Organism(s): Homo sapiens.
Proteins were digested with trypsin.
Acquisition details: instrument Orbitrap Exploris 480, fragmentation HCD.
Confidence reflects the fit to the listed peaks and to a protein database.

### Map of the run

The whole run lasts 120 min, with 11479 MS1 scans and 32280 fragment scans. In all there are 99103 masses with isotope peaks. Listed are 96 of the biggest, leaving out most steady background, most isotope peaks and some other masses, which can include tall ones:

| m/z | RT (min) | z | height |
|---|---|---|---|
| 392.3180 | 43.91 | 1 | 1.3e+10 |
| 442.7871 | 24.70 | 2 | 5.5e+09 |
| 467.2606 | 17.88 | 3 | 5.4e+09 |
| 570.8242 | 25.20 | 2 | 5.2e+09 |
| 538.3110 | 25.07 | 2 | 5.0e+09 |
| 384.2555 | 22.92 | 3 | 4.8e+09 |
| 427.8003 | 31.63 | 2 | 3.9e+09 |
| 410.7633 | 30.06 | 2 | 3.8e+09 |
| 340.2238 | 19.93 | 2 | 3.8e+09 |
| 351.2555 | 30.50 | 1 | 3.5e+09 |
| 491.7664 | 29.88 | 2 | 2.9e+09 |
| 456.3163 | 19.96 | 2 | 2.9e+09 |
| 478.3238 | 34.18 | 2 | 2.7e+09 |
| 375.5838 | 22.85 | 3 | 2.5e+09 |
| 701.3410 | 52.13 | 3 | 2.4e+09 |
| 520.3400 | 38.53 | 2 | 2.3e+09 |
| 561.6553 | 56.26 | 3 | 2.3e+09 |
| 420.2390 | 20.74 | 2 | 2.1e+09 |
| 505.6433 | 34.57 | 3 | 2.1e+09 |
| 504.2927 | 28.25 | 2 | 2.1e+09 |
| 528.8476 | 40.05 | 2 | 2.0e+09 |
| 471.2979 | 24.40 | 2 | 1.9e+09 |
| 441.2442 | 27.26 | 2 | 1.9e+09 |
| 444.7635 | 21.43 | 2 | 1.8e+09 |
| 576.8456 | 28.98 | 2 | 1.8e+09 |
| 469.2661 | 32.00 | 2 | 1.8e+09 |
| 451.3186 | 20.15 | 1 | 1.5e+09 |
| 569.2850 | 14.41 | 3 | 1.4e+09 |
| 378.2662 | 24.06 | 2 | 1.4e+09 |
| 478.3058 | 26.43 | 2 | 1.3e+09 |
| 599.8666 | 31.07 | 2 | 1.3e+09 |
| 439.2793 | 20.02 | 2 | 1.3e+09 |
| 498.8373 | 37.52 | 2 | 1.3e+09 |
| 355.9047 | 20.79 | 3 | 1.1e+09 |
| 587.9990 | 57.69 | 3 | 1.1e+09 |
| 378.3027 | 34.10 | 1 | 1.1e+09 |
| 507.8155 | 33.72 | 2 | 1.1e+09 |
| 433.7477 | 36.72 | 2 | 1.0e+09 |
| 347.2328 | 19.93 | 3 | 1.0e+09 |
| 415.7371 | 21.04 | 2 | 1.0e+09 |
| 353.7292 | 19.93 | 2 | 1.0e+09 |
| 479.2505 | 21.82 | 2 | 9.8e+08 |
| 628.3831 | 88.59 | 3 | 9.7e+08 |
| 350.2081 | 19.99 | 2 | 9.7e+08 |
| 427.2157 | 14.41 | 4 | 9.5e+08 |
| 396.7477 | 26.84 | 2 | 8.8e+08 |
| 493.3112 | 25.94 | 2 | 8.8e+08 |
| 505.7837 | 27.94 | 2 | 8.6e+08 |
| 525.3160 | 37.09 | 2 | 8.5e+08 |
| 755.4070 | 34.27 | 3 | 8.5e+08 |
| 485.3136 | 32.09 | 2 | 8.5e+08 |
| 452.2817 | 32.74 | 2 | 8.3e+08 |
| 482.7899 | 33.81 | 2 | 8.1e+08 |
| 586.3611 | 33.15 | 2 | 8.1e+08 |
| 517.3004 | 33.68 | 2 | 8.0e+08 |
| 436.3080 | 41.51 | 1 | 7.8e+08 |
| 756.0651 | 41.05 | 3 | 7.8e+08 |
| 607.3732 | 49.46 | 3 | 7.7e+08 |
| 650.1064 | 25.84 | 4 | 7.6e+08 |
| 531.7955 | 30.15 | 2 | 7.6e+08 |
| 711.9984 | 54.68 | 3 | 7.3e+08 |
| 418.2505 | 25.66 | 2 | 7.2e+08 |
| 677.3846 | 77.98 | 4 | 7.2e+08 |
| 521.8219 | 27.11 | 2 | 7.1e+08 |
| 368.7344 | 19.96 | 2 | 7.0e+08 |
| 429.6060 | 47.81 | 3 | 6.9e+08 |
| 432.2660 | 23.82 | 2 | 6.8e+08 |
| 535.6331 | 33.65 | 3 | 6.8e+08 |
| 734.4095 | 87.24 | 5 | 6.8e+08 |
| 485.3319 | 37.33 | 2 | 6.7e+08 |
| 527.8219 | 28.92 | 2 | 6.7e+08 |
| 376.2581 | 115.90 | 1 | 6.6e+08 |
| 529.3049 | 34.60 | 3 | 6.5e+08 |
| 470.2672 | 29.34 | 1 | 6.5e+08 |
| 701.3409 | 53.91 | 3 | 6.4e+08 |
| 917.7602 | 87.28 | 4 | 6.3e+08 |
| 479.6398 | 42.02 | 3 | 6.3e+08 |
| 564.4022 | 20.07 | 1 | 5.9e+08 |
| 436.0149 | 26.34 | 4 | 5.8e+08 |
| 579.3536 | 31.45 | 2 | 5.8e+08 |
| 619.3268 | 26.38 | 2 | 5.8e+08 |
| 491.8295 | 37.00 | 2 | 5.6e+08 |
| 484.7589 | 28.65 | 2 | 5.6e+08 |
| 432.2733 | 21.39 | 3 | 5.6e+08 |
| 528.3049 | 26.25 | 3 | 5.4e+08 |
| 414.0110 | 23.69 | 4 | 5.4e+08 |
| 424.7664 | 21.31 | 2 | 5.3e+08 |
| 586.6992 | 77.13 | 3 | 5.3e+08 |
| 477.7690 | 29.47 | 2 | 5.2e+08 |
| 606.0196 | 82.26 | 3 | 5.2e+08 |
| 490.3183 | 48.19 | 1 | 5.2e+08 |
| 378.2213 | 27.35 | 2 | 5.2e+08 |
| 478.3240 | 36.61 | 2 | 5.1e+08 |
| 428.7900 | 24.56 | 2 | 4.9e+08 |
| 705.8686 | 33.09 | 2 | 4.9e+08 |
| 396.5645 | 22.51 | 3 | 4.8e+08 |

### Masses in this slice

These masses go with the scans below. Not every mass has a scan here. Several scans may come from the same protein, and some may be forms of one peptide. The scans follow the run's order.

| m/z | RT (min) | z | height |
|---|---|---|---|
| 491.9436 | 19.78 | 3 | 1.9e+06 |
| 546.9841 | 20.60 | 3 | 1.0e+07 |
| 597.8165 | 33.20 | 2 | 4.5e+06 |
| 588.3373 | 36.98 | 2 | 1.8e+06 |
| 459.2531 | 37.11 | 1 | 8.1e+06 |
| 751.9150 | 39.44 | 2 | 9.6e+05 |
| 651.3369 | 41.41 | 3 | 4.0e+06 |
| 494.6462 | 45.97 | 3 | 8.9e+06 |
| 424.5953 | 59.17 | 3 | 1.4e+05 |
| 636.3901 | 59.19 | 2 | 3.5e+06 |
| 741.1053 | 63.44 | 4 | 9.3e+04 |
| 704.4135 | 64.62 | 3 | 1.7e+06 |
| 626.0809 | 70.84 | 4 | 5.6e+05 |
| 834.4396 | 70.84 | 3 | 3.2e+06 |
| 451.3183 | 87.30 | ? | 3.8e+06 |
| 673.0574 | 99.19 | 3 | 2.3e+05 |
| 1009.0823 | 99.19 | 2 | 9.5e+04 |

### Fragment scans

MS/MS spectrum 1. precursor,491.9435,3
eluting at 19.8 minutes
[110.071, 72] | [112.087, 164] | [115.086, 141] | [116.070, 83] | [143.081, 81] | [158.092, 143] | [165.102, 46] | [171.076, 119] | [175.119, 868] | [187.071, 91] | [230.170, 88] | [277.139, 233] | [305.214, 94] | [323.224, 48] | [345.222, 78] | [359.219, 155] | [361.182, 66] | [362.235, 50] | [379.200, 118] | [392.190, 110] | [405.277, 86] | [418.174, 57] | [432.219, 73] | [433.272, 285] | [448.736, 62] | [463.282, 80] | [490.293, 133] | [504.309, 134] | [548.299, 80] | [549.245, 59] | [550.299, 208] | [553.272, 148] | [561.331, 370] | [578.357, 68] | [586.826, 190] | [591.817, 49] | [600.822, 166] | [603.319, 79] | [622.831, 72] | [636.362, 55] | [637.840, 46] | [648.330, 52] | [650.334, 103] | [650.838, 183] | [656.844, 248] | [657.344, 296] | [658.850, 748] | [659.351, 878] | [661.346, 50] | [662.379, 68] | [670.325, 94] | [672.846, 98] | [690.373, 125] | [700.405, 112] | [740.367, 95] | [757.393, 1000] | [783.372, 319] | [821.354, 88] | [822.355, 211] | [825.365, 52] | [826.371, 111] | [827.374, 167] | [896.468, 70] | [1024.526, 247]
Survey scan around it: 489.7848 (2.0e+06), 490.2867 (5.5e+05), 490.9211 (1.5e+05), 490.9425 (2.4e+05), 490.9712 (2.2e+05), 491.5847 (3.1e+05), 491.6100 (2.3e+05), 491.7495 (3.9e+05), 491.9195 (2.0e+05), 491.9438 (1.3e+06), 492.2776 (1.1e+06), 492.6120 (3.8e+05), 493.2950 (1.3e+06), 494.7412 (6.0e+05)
Peak identities: y1 at 175.119, y6 at 603.319, y8 at 757.393, y8^2 at 379.200, b1 at 433.272, b2 at 490.293, b3 at 561.331, b4^2 at 359.219, b9^2 at 550.299, b10^2 at 600.822, y1-17 at 158.092, y8-17 at 740.367, y9-17 at 896.468, y9-17^2 at 448.736, y11-17 at 1024.526, b4-17 at 700.405, b10-18^2 at 591.817, a1 at 405.277, R-17 immonium at 112.087, intact tag at 305.214
ID: [TMTpro]-QGARPGGGNTVR
Chance of being right: 0.99

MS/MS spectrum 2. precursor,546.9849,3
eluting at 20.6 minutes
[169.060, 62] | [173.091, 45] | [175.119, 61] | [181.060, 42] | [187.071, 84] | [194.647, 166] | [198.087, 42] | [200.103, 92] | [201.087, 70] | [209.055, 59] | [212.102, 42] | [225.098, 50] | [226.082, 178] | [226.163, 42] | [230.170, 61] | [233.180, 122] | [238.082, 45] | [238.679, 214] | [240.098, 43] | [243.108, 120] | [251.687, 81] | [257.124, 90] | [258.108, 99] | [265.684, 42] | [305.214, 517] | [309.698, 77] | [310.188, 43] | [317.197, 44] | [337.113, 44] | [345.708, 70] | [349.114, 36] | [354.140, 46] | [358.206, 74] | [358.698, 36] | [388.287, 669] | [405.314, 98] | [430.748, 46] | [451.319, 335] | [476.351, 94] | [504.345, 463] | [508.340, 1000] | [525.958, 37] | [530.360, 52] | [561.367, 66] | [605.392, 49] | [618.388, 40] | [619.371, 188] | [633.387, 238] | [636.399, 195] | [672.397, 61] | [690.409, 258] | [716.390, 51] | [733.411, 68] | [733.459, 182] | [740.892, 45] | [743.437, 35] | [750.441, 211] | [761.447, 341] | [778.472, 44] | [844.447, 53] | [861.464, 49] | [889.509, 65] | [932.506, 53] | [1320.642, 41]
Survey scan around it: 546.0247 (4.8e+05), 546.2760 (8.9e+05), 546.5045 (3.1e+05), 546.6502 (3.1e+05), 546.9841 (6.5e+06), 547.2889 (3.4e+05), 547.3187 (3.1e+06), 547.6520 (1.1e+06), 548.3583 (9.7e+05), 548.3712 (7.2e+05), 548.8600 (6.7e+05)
Peak identities: y1 at 451.319, y1^2 at 226.163, y2 at 508.340, y3 at 636.399, y4 at 750.441, b2 at 504.345, b3 at 633.387, b3^2 at 317.197, b4 at 690.409, b4^2 at 345.708, b5 at 761.447, b6 at 889.509, y3-18 at 618.388, y3-17 at 619.371, y3-17^2 at 310.188, y4-17 at 733.411, y6-17 at 932.506, b4-18 at 672.397, b5-18 at 743.437, a1 at 405.314, a2 at 476.351, a3 at 605.392, internal-EG-18 at 169.060, internal-AE-28 at 173.091, internal-EG at 187.071, internal-AQ at 200.103, internal-AE at 201.087, internal-AEG-18 at 240.098, internal-QN at 243.108, internal-GAQ at 257.124, internal-AEG at 258.108, intact tag at 305.214
ID: K[TMTpro]AEGAQNQGK[TMTpro]
Chance of being right: 0.95

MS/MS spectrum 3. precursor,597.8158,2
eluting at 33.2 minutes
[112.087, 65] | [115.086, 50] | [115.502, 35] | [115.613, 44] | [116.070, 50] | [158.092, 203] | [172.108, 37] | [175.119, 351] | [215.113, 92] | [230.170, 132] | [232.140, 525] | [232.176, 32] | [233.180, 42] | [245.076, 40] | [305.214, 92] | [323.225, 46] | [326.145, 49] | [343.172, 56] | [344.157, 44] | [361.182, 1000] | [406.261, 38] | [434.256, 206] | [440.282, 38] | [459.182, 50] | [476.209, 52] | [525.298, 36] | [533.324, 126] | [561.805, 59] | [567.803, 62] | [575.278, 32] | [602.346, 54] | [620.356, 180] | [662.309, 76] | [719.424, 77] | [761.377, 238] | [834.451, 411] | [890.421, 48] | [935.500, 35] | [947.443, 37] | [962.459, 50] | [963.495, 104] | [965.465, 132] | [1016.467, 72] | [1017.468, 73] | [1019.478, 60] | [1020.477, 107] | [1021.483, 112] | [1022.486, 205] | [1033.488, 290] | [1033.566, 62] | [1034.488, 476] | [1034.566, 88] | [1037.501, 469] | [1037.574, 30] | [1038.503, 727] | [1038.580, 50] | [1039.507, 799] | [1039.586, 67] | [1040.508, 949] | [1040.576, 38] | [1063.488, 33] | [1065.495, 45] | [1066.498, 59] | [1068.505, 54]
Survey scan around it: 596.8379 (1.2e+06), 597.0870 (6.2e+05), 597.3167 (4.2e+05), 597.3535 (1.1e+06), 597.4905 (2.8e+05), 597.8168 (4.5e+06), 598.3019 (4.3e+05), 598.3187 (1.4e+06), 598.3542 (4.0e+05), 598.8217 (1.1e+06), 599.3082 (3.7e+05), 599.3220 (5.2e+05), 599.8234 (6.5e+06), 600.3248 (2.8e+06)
Peak identities: y1 at 175.119, y2 at 232.140, y3 at 361.182, y4 at 476.209, y5 at 575.278, y6 at 662.309, y7 at 761.377, b1 at 434.256, b2 at 533.324, b3 at 620.356, b4 at 719.424, b5 at 834.451, b6 at 963.495, y1-17 at 158.092, y2-17 at 215.113, y3-18 at 343.172, y3-17 at 344.157, y4-17 at 459.182, b3-18 at 602.346, a1 at 406.261, a6 at 935.500, R-17 immonium at 112.087, intact tag at 305.214
ID: [TMTpro]-EVSVDEGR
Chance of being right: 0.99

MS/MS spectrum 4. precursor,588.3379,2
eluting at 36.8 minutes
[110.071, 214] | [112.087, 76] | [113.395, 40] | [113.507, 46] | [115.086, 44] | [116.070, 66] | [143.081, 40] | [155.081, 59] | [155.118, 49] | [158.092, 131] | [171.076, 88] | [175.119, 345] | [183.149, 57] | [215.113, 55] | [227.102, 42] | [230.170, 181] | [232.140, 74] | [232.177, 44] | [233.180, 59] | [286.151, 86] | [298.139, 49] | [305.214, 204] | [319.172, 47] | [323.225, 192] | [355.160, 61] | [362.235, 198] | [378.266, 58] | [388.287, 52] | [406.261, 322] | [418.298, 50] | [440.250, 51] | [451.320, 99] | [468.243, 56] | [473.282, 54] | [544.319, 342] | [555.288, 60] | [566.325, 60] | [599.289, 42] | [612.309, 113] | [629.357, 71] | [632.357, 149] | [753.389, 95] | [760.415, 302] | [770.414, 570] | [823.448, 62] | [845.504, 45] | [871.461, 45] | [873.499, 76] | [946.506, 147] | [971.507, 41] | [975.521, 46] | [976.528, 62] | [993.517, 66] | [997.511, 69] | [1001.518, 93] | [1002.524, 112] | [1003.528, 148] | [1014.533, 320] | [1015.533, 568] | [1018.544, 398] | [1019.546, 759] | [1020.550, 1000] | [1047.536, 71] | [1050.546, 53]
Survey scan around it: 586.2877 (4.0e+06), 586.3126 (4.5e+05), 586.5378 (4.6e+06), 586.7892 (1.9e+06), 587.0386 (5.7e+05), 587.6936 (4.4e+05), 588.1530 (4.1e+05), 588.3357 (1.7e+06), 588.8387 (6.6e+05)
Peak identities: y1 at 175.119, y2 at 232.140, y5 at 473.282, y6 at 544.319, y8 at 770.414, b1 at 406.261, b3 at 632.357, b5 at 760.415, b6 at 873.499, y1-17 at 158.092, y2-17 at 215.113, y3-17 at 286.151, y8-17 at 753.389, a1 at 378.266, a6 at 845.504, internal-PEA at 298.139, internal-PEAG at 355.160, internal-PEAGL at 468.243, R-17 immonium at 112.087, intact tag at 305.214
ID: [TMTpro]-TPEAGLAGR
Chance of being right: 0.99

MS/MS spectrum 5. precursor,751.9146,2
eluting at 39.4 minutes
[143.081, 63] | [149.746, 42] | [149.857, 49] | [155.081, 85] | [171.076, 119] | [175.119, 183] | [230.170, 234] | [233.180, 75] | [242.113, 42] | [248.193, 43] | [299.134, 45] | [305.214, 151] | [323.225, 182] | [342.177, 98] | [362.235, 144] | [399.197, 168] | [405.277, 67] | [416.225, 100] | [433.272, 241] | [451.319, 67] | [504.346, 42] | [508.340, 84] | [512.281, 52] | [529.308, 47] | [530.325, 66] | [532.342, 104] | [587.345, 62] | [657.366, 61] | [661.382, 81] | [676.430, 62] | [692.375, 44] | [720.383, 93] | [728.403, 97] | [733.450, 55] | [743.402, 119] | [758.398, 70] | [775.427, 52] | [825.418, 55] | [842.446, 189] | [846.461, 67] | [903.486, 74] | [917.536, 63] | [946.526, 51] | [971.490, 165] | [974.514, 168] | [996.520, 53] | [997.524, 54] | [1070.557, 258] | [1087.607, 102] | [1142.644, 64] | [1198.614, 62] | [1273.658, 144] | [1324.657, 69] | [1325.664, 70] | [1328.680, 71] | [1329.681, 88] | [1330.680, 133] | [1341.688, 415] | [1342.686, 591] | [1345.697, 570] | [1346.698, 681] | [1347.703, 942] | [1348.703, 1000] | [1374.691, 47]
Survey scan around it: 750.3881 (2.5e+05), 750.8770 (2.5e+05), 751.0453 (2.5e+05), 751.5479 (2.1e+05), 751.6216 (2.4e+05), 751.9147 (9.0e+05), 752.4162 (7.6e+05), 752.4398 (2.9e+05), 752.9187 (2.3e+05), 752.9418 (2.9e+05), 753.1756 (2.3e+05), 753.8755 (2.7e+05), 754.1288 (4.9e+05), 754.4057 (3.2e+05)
Peak identities: y1 at 175.119, y4 at 416.225, y5 at 529.308, y7 at 657.366, y8 at 728.403, y9 at 842.446, y10 at 971.490, y11 at 1070.557, b1 at 433.272, b2 at 532.342, b3 at 661.382, b4 at 775.427, b5 at 846.461, b6 at 903.486, b7 at 974.514, b8 at 1087.607, y3-17 at 342.177, y4-17 at 399.197, y5-17 at 512.281, y9-17 at 825.418, b4-17 at 758.398, a1 at 405.277, a2 at 504.346, a7 at 946.526, parent-17^2 at 743.402, internal-GPS at 242.113, intact tag at 305.214
ID: [TMTpro]-QVENAGAIGPSR
Chance of being right: 0.99

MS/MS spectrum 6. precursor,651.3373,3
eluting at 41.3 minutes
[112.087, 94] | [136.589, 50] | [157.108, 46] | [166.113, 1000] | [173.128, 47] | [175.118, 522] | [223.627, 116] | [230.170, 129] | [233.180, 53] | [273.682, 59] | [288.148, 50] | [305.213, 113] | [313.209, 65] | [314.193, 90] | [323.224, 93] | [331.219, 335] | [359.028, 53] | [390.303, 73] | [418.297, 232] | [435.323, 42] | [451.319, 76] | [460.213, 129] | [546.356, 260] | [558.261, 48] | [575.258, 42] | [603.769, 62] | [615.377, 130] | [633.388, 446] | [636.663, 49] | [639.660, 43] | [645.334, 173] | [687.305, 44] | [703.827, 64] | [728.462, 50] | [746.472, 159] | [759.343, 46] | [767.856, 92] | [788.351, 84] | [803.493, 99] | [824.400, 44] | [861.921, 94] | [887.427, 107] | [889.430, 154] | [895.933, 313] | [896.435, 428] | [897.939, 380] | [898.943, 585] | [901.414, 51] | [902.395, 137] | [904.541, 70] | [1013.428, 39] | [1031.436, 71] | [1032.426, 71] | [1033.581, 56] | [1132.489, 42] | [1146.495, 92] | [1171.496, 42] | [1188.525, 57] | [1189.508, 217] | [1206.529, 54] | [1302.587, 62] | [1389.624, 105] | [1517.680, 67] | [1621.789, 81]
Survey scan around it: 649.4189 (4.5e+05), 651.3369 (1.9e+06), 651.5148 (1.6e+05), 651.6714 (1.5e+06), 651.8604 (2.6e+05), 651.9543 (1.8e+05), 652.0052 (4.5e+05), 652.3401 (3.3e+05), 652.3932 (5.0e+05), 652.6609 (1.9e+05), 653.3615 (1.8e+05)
Peak identities: y1 at 175.118, y2 at 331.219, y2^2 at 166.113, y3^2 at 223.627, y4^2 at 288.148, y7^2 at 460.213, y9^2 at 575.258, y10 at 1206.529, y10^2 at 603.769, y12^2 at 703.827, y13^2 at 767.856, b1 at 418.297, b2 at 546.356, b3 at 633.388, b4 at 746.472, b5 at 803.493, b6 at 904.541, b7 at 1033.581, b12 at 1621.789, y1-18 at 157.108, y2-18 at 313.209, y2-17 at 314.193, y4-17 at 558.261, y5-17 at 687.305, y6-17 at 788.351, y7-18 at 901.414, y7-17 at 902.395, y8-17 at 1031.436, y9-17 at 1132.489, y10-18 at 1188.525, y10-17 at 1189.508, y11-17 at 1302.587, y12-17 at 1389.624, y13-17 at 1517.680, y13-17^2 at 759.343, b3-18 at 615.377, b4-18 at 728.462, a1 at 390.303, parent-18^3 at 645.334, R-17 immonium at 112.087, intact tag at 305.213
ID: [TMTpro]-LQSIGTENTEEN[Deamidated]RR
Chance of being right: 0.99

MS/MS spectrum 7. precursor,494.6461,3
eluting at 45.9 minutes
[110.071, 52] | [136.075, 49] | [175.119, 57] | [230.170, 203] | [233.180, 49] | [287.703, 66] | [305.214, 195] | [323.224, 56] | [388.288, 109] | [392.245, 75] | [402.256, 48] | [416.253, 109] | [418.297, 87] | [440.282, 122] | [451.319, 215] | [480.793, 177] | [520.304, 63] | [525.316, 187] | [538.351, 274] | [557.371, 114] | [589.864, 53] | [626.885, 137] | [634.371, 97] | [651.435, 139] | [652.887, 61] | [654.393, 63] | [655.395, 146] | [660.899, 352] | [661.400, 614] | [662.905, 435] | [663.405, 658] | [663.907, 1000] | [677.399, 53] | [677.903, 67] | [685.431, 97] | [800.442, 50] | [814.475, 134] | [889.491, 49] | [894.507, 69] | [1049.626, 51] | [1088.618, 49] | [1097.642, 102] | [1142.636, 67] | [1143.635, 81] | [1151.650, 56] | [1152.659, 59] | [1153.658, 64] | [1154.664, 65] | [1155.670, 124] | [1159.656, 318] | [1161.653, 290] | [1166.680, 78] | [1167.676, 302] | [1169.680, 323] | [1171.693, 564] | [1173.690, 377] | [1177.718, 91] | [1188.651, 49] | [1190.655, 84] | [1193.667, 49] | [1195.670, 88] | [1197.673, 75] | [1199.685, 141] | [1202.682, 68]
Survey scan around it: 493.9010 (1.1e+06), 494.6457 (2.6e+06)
Peak identities: y1 at 451.319, y2 at 538.351, y3 at 651.435, b1 at 418.297, b2^2 at 287.703, b4^2 at 416.253, b2-17 at 557.371, b3-17 at 685.431, b4-17 at 814.475, intact tag at 305.214
ID: [TMTpro]-LRQELSK[TMTpro]
Chance of being right: 0.80
Runners-up: [TMTpro]-IRQELSK[TMTpro], probability 0.05

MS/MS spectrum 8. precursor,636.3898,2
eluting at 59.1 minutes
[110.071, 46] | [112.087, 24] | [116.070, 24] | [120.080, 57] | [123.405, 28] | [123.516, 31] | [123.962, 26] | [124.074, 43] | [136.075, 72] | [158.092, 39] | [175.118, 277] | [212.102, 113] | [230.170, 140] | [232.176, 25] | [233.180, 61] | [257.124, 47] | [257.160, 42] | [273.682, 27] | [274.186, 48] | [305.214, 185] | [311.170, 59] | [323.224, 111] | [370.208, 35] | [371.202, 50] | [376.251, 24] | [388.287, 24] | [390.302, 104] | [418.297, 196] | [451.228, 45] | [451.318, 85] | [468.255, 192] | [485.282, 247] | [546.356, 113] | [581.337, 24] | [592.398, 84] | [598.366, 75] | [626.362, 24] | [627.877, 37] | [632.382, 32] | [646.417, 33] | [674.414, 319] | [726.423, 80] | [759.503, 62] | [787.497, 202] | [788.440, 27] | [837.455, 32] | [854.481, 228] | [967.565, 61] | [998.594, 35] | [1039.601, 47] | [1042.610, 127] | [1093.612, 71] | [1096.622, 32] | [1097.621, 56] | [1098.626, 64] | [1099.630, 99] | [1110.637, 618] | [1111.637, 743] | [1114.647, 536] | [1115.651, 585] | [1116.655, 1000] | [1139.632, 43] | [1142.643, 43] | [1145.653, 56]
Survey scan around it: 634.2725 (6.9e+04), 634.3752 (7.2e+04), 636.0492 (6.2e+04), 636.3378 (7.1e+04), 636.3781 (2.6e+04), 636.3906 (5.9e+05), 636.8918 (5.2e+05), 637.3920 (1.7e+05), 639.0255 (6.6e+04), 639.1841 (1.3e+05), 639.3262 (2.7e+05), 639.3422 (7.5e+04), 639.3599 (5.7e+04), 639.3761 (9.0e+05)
Peak identities: y1 at 175.118, y2 at 274.186, y4 at 485.282, y5 at 598.366, y6 at 726.423, y7 at 854.481, b1 at 418.297, b2 at 546.356, b3 at 674.414, b4 at 787.497, b6 at 998.594, y1-17 at 158.092, y2-17 at 257.160, y3-17 at 371.202, y4-17 at 468.255, y5-17 at 581.337, y7-17 at 837.455, a1 at 390.302, a3 at 646.417, a4 at 759.503, parent-17^2 at 627.877, internal-PNV at 311.170, internal-QQI at 370.208, R-17 immonium at 112.087, intact tag at 305.214
ID: [TMTpro]-IQQIPNVR
Chance of being right: 0.99

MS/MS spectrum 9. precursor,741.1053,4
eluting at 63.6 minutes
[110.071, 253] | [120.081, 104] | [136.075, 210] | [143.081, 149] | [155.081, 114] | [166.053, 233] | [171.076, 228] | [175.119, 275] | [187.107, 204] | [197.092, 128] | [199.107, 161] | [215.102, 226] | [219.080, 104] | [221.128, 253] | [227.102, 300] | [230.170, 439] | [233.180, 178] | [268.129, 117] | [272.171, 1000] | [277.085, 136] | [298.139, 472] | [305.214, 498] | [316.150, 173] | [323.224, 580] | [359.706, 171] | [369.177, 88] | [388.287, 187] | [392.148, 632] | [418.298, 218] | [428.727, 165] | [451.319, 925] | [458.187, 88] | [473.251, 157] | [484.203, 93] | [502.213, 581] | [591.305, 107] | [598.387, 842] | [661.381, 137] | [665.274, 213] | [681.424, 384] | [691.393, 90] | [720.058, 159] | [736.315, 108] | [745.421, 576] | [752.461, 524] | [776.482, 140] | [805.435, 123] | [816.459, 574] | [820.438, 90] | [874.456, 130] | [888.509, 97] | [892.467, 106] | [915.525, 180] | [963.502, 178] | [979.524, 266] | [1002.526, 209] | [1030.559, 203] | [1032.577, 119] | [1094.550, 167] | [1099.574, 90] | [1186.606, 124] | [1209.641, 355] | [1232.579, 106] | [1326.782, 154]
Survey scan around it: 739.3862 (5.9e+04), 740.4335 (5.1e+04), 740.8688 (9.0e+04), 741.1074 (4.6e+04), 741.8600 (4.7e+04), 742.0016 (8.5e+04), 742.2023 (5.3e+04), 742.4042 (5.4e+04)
Peak identities: b1 at 418.298, b3 at 661.381, b5 at 805.435, b6 at 892.467, b7 at 963.502, b8 at 1094.550, b6-18 at 874.456, intact tag at 305.214
ID: [TMTpro]-LNEGSSAMANGMEEK[TMTpro]EPEAPEM isolated at M+2
Chance of being right: 0.75

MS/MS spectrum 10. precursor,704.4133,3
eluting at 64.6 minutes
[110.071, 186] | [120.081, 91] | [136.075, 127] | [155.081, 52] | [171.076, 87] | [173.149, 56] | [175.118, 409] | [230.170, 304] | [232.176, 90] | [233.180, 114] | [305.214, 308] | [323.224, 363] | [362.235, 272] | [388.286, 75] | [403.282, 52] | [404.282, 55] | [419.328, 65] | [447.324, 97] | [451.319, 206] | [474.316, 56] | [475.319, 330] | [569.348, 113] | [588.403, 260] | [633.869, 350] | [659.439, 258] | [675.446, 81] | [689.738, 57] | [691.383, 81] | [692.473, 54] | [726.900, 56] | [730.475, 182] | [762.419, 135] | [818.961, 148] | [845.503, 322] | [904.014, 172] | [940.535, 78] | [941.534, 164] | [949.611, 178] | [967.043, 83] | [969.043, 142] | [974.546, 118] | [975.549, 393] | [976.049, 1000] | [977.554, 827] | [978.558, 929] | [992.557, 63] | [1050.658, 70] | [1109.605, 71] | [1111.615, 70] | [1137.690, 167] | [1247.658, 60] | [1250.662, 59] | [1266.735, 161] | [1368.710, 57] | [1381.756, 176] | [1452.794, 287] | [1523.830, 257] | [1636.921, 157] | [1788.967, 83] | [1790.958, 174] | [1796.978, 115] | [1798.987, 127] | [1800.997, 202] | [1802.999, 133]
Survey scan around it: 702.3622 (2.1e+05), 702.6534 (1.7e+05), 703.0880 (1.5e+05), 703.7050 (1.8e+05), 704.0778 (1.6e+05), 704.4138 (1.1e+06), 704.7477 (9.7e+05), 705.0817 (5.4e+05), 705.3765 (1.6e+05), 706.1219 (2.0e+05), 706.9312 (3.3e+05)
Peak identities: y3 at 692.473, y4^2 at 403.282, y6 at 949.611, y7 at 1050.658, y8 at 1137.690, y8^2 at 569.348, y9 at 1266.735, y9^2 at 633.869, y10 at 1381.756, y10^2 at 691.383, y11 at 1452.794, y11^2 at 726.900, y12 at 1523.830, y12^2 at 762.419, y13 at 1636.921, y13^2 at 818.961, b1 at 362.235, b2 at 475.319, b3 at 588.403, b4 at 659.439, b5 at 730.475, b6 at 845.503, b7 at 974.546, y3-17 at 675.446, a2 at 447.324, intact tag at 305.214
ID: [TMTpro]-GILAADESTGSIAK[TMTpro]R[Methyl]
Chance of being right: 0.35

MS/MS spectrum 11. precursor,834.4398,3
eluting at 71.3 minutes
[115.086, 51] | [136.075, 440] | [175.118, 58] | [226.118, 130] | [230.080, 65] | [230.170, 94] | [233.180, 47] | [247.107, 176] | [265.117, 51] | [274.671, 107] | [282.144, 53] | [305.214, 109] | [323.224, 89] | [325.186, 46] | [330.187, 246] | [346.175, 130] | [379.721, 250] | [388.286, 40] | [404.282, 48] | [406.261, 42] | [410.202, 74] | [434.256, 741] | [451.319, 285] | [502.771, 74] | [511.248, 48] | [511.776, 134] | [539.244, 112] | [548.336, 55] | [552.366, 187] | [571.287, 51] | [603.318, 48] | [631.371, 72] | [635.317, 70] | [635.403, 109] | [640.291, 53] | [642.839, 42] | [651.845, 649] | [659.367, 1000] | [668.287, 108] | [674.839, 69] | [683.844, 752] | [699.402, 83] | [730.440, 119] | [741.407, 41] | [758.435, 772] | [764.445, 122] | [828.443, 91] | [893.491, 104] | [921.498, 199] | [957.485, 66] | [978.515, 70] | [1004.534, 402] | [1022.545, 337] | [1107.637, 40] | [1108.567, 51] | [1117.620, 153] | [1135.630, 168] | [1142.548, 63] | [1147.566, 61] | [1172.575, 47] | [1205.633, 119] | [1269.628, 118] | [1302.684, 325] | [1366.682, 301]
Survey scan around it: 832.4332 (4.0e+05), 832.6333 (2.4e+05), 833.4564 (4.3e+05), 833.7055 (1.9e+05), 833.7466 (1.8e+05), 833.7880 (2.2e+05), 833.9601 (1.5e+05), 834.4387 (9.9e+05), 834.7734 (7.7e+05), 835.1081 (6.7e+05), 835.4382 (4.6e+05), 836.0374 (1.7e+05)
Peak identities: y1 at 451.319, y2 at 552.366, y3 at 699.402, y4 at 828.443, y5 at 957.485, y7 at 1172.575, y8 at 1269.628, y8^2 at 635.317, y9 at 1366.682, y9^2 at 683.844, b1 at 434.256, b3 at 659.367, b4 at 758.435, b5 at 921.498, b6 at 1022.545, b7 at 1135.630, y3-64 at 635.403, y4-64 at 764.445, y5-64 at 893.491, y8-64 at 1205.633, y8-64^2 at 603.318, y9-64 at 1302.684, y9-64^2 at 651.845, y9-18^2 at 674.839, b4-17 at 741.407, b6-18 at 1004.534, b7-18 at 1117.620, a1 at 406.261, a3 at 631.371, a4 at 730.440, a7 at 1107.637, internal-PQ at 226.118, internal-YT-18 at 247.107, internal-YT at 265.117, internal-PPS at 282.144, internal-PQV at 325.186, internal-PPSQ at 410.202, internal-PPSQE at 539.244, internal-PPSQEE at 668.287, Y immonium at 136.075, intact tag at 305.214
ID: [TMTpro]-EPQVYTLPPSQEEM[Oxidation]TK[TMTpro]
Chance of being right: 0.99

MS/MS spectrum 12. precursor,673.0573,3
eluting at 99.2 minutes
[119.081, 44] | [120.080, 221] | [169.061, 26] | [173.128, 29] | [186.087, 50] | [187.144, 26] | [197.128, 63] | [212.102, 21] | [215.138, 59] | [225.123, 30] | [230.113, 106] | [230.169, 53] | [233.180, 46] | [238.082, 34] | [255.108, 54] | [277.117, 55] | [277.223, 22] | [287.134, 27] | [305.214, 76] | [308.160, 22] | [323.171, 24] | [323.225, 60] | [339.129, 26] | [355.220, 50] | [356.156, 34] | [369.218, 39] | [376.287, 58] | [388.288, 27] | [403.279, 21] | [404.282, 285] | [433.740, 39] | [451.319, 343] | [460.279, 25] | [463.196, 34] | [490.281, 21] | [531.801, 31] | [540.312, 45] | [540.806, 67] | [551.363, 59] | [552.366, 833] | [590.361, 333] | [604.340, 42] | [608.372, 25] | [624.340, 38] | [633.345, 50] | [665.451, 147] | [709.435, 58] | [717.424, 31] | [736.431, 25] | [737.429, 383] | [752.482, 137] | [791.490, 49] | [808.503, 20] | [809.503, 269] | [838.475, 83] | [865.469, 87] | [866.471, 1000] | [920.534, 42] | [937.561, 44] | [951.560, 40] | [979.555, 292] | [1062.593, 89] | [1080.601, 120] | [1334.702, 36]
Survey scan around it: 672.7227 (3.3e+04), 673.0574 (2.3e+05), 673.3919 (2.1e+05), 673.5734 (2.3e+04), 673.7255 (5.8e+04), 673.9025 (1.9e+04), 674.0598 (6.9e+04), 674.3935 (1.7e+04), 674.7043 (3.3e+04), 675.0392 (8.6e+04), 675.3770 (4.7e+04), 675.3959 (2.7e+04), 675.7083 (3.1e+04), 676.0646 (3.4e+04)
Peak identities: y1 at 451.319, y2 at 552.366, y3 at 665.451, y4 at 752.482, y5 at 809.503, y6 at 937.561, b1 at 404.282, b2 at 590.361, b3 at 737.429, b4 at 866.471, b5 at 979.555, b6 at 1080.601, y5-18 at 791.490, y6-17 at 920.534, y6-18^2 at 460.279, b6-18 at 1062.593, b9-18 at 1334.702, a1 at 376.287, a3 at 709.435, a4 at 838.475, a5 at 951.560, internal-QG at 186.087, internal-LT-28 at 187.144, internal-LT-18 at 197.128, internal-TQ-18 at 212.102, internal-LT at 215.138, internal-TQ at 230.113, internal-FE at 277.117, internal-TQG at 287.134, internal-WFE at 463.196, F immonium at 120.080, intact tag at 305.214
ID: [TMTpro]-VWFELTQGSITK[TMTpro]
Chance of being right: 0.99

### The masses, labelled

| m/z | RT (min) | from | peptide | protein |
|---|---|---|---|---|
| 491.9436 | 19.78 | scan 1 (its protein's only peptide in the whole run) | [TMTpro]-QGARPGGGNTVR | GDF10 (rests on one peptide) |
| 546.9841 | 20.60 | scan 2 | K[TMTpro]AEGAQNQGK[TMTpro] | RRBP1 |
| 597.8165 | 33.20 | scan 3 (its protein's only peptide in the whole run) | [TMTpro]-EVSVDEGR | RRAD (rests on one peptide) |
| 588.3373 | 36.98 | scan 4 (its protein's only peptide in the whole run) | [TMTpro]-TPEAGLAGR | FBLIM1 (rests on one peptide) |
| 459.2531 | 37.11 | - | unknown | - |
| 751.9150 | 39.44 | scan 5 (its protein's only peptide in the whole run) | [TMTpro]-QVENAGAIGPSR | SEPTIN9 (rests on one peptide) |
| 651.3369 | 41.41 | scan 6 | [TMTpro]-LQSIGTENTEEN[Deamidated]RR | ALDOA |
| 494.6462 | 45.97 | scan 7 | [TMTpro]-LRQELSK[TMTpro] (I or L uncertain) | RRBP1 (or a close relative) |
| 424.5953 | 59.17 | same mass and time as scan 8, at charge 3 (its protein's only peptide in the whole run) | [TMTpro]-IQQIPNVR | PLXDC2 (rests on one peptide) |
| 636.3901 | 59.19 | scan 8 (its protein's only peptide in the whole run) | [TMTpro]-IQQIPNVR | PLXDC2 (rests on one peptide) |
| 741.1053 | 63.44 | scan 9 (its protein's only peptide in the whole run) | [TMTpro]-LNEGSSAMANGMEEK[TMTpro]EPEAPEM isolated at M+2 (uncertain) | SEPTIN9, if the peptide is right (rests on one peptide) |
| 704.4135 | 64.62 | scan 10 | [TMTpro]-GILAADESTGSIAK[TMTpro]R[Methyl] (only a guess) | ALDOA, if the peptide is right |
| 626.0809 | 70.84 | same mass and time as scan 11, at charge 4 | [TMTpro]-EPQVYTLPPSQEEM[Oxidation]TK[TMTpro] | IGHG4 |
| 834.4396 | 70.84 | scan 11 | [TMTpro]-EPQVYTLPPSQEEM[Oxidation]TK[TMTpro] | IGHG4 |
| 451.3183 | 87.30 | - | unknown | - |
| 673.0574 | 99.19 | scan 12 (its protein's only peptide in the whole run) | [TMTpro]-VWFELTQGSITK[TMTpro] | MMRN2 (rests on one peptide) |
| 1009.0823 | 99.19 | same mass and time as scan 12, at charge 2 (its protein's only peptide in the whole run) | [TMTpro]-VWFELTQGSITK[TMTpro] | MMRN2 (rests on one peptide) |

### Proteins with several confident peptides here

- Scans 2 and 7: 2 peptides of Ribosome-binding protein 1 (RRBP1, Q9P2E9). These scans cover residues 261-270 and 827-833 of its 1410 residues. 1 of the peptides could also come from a close relative.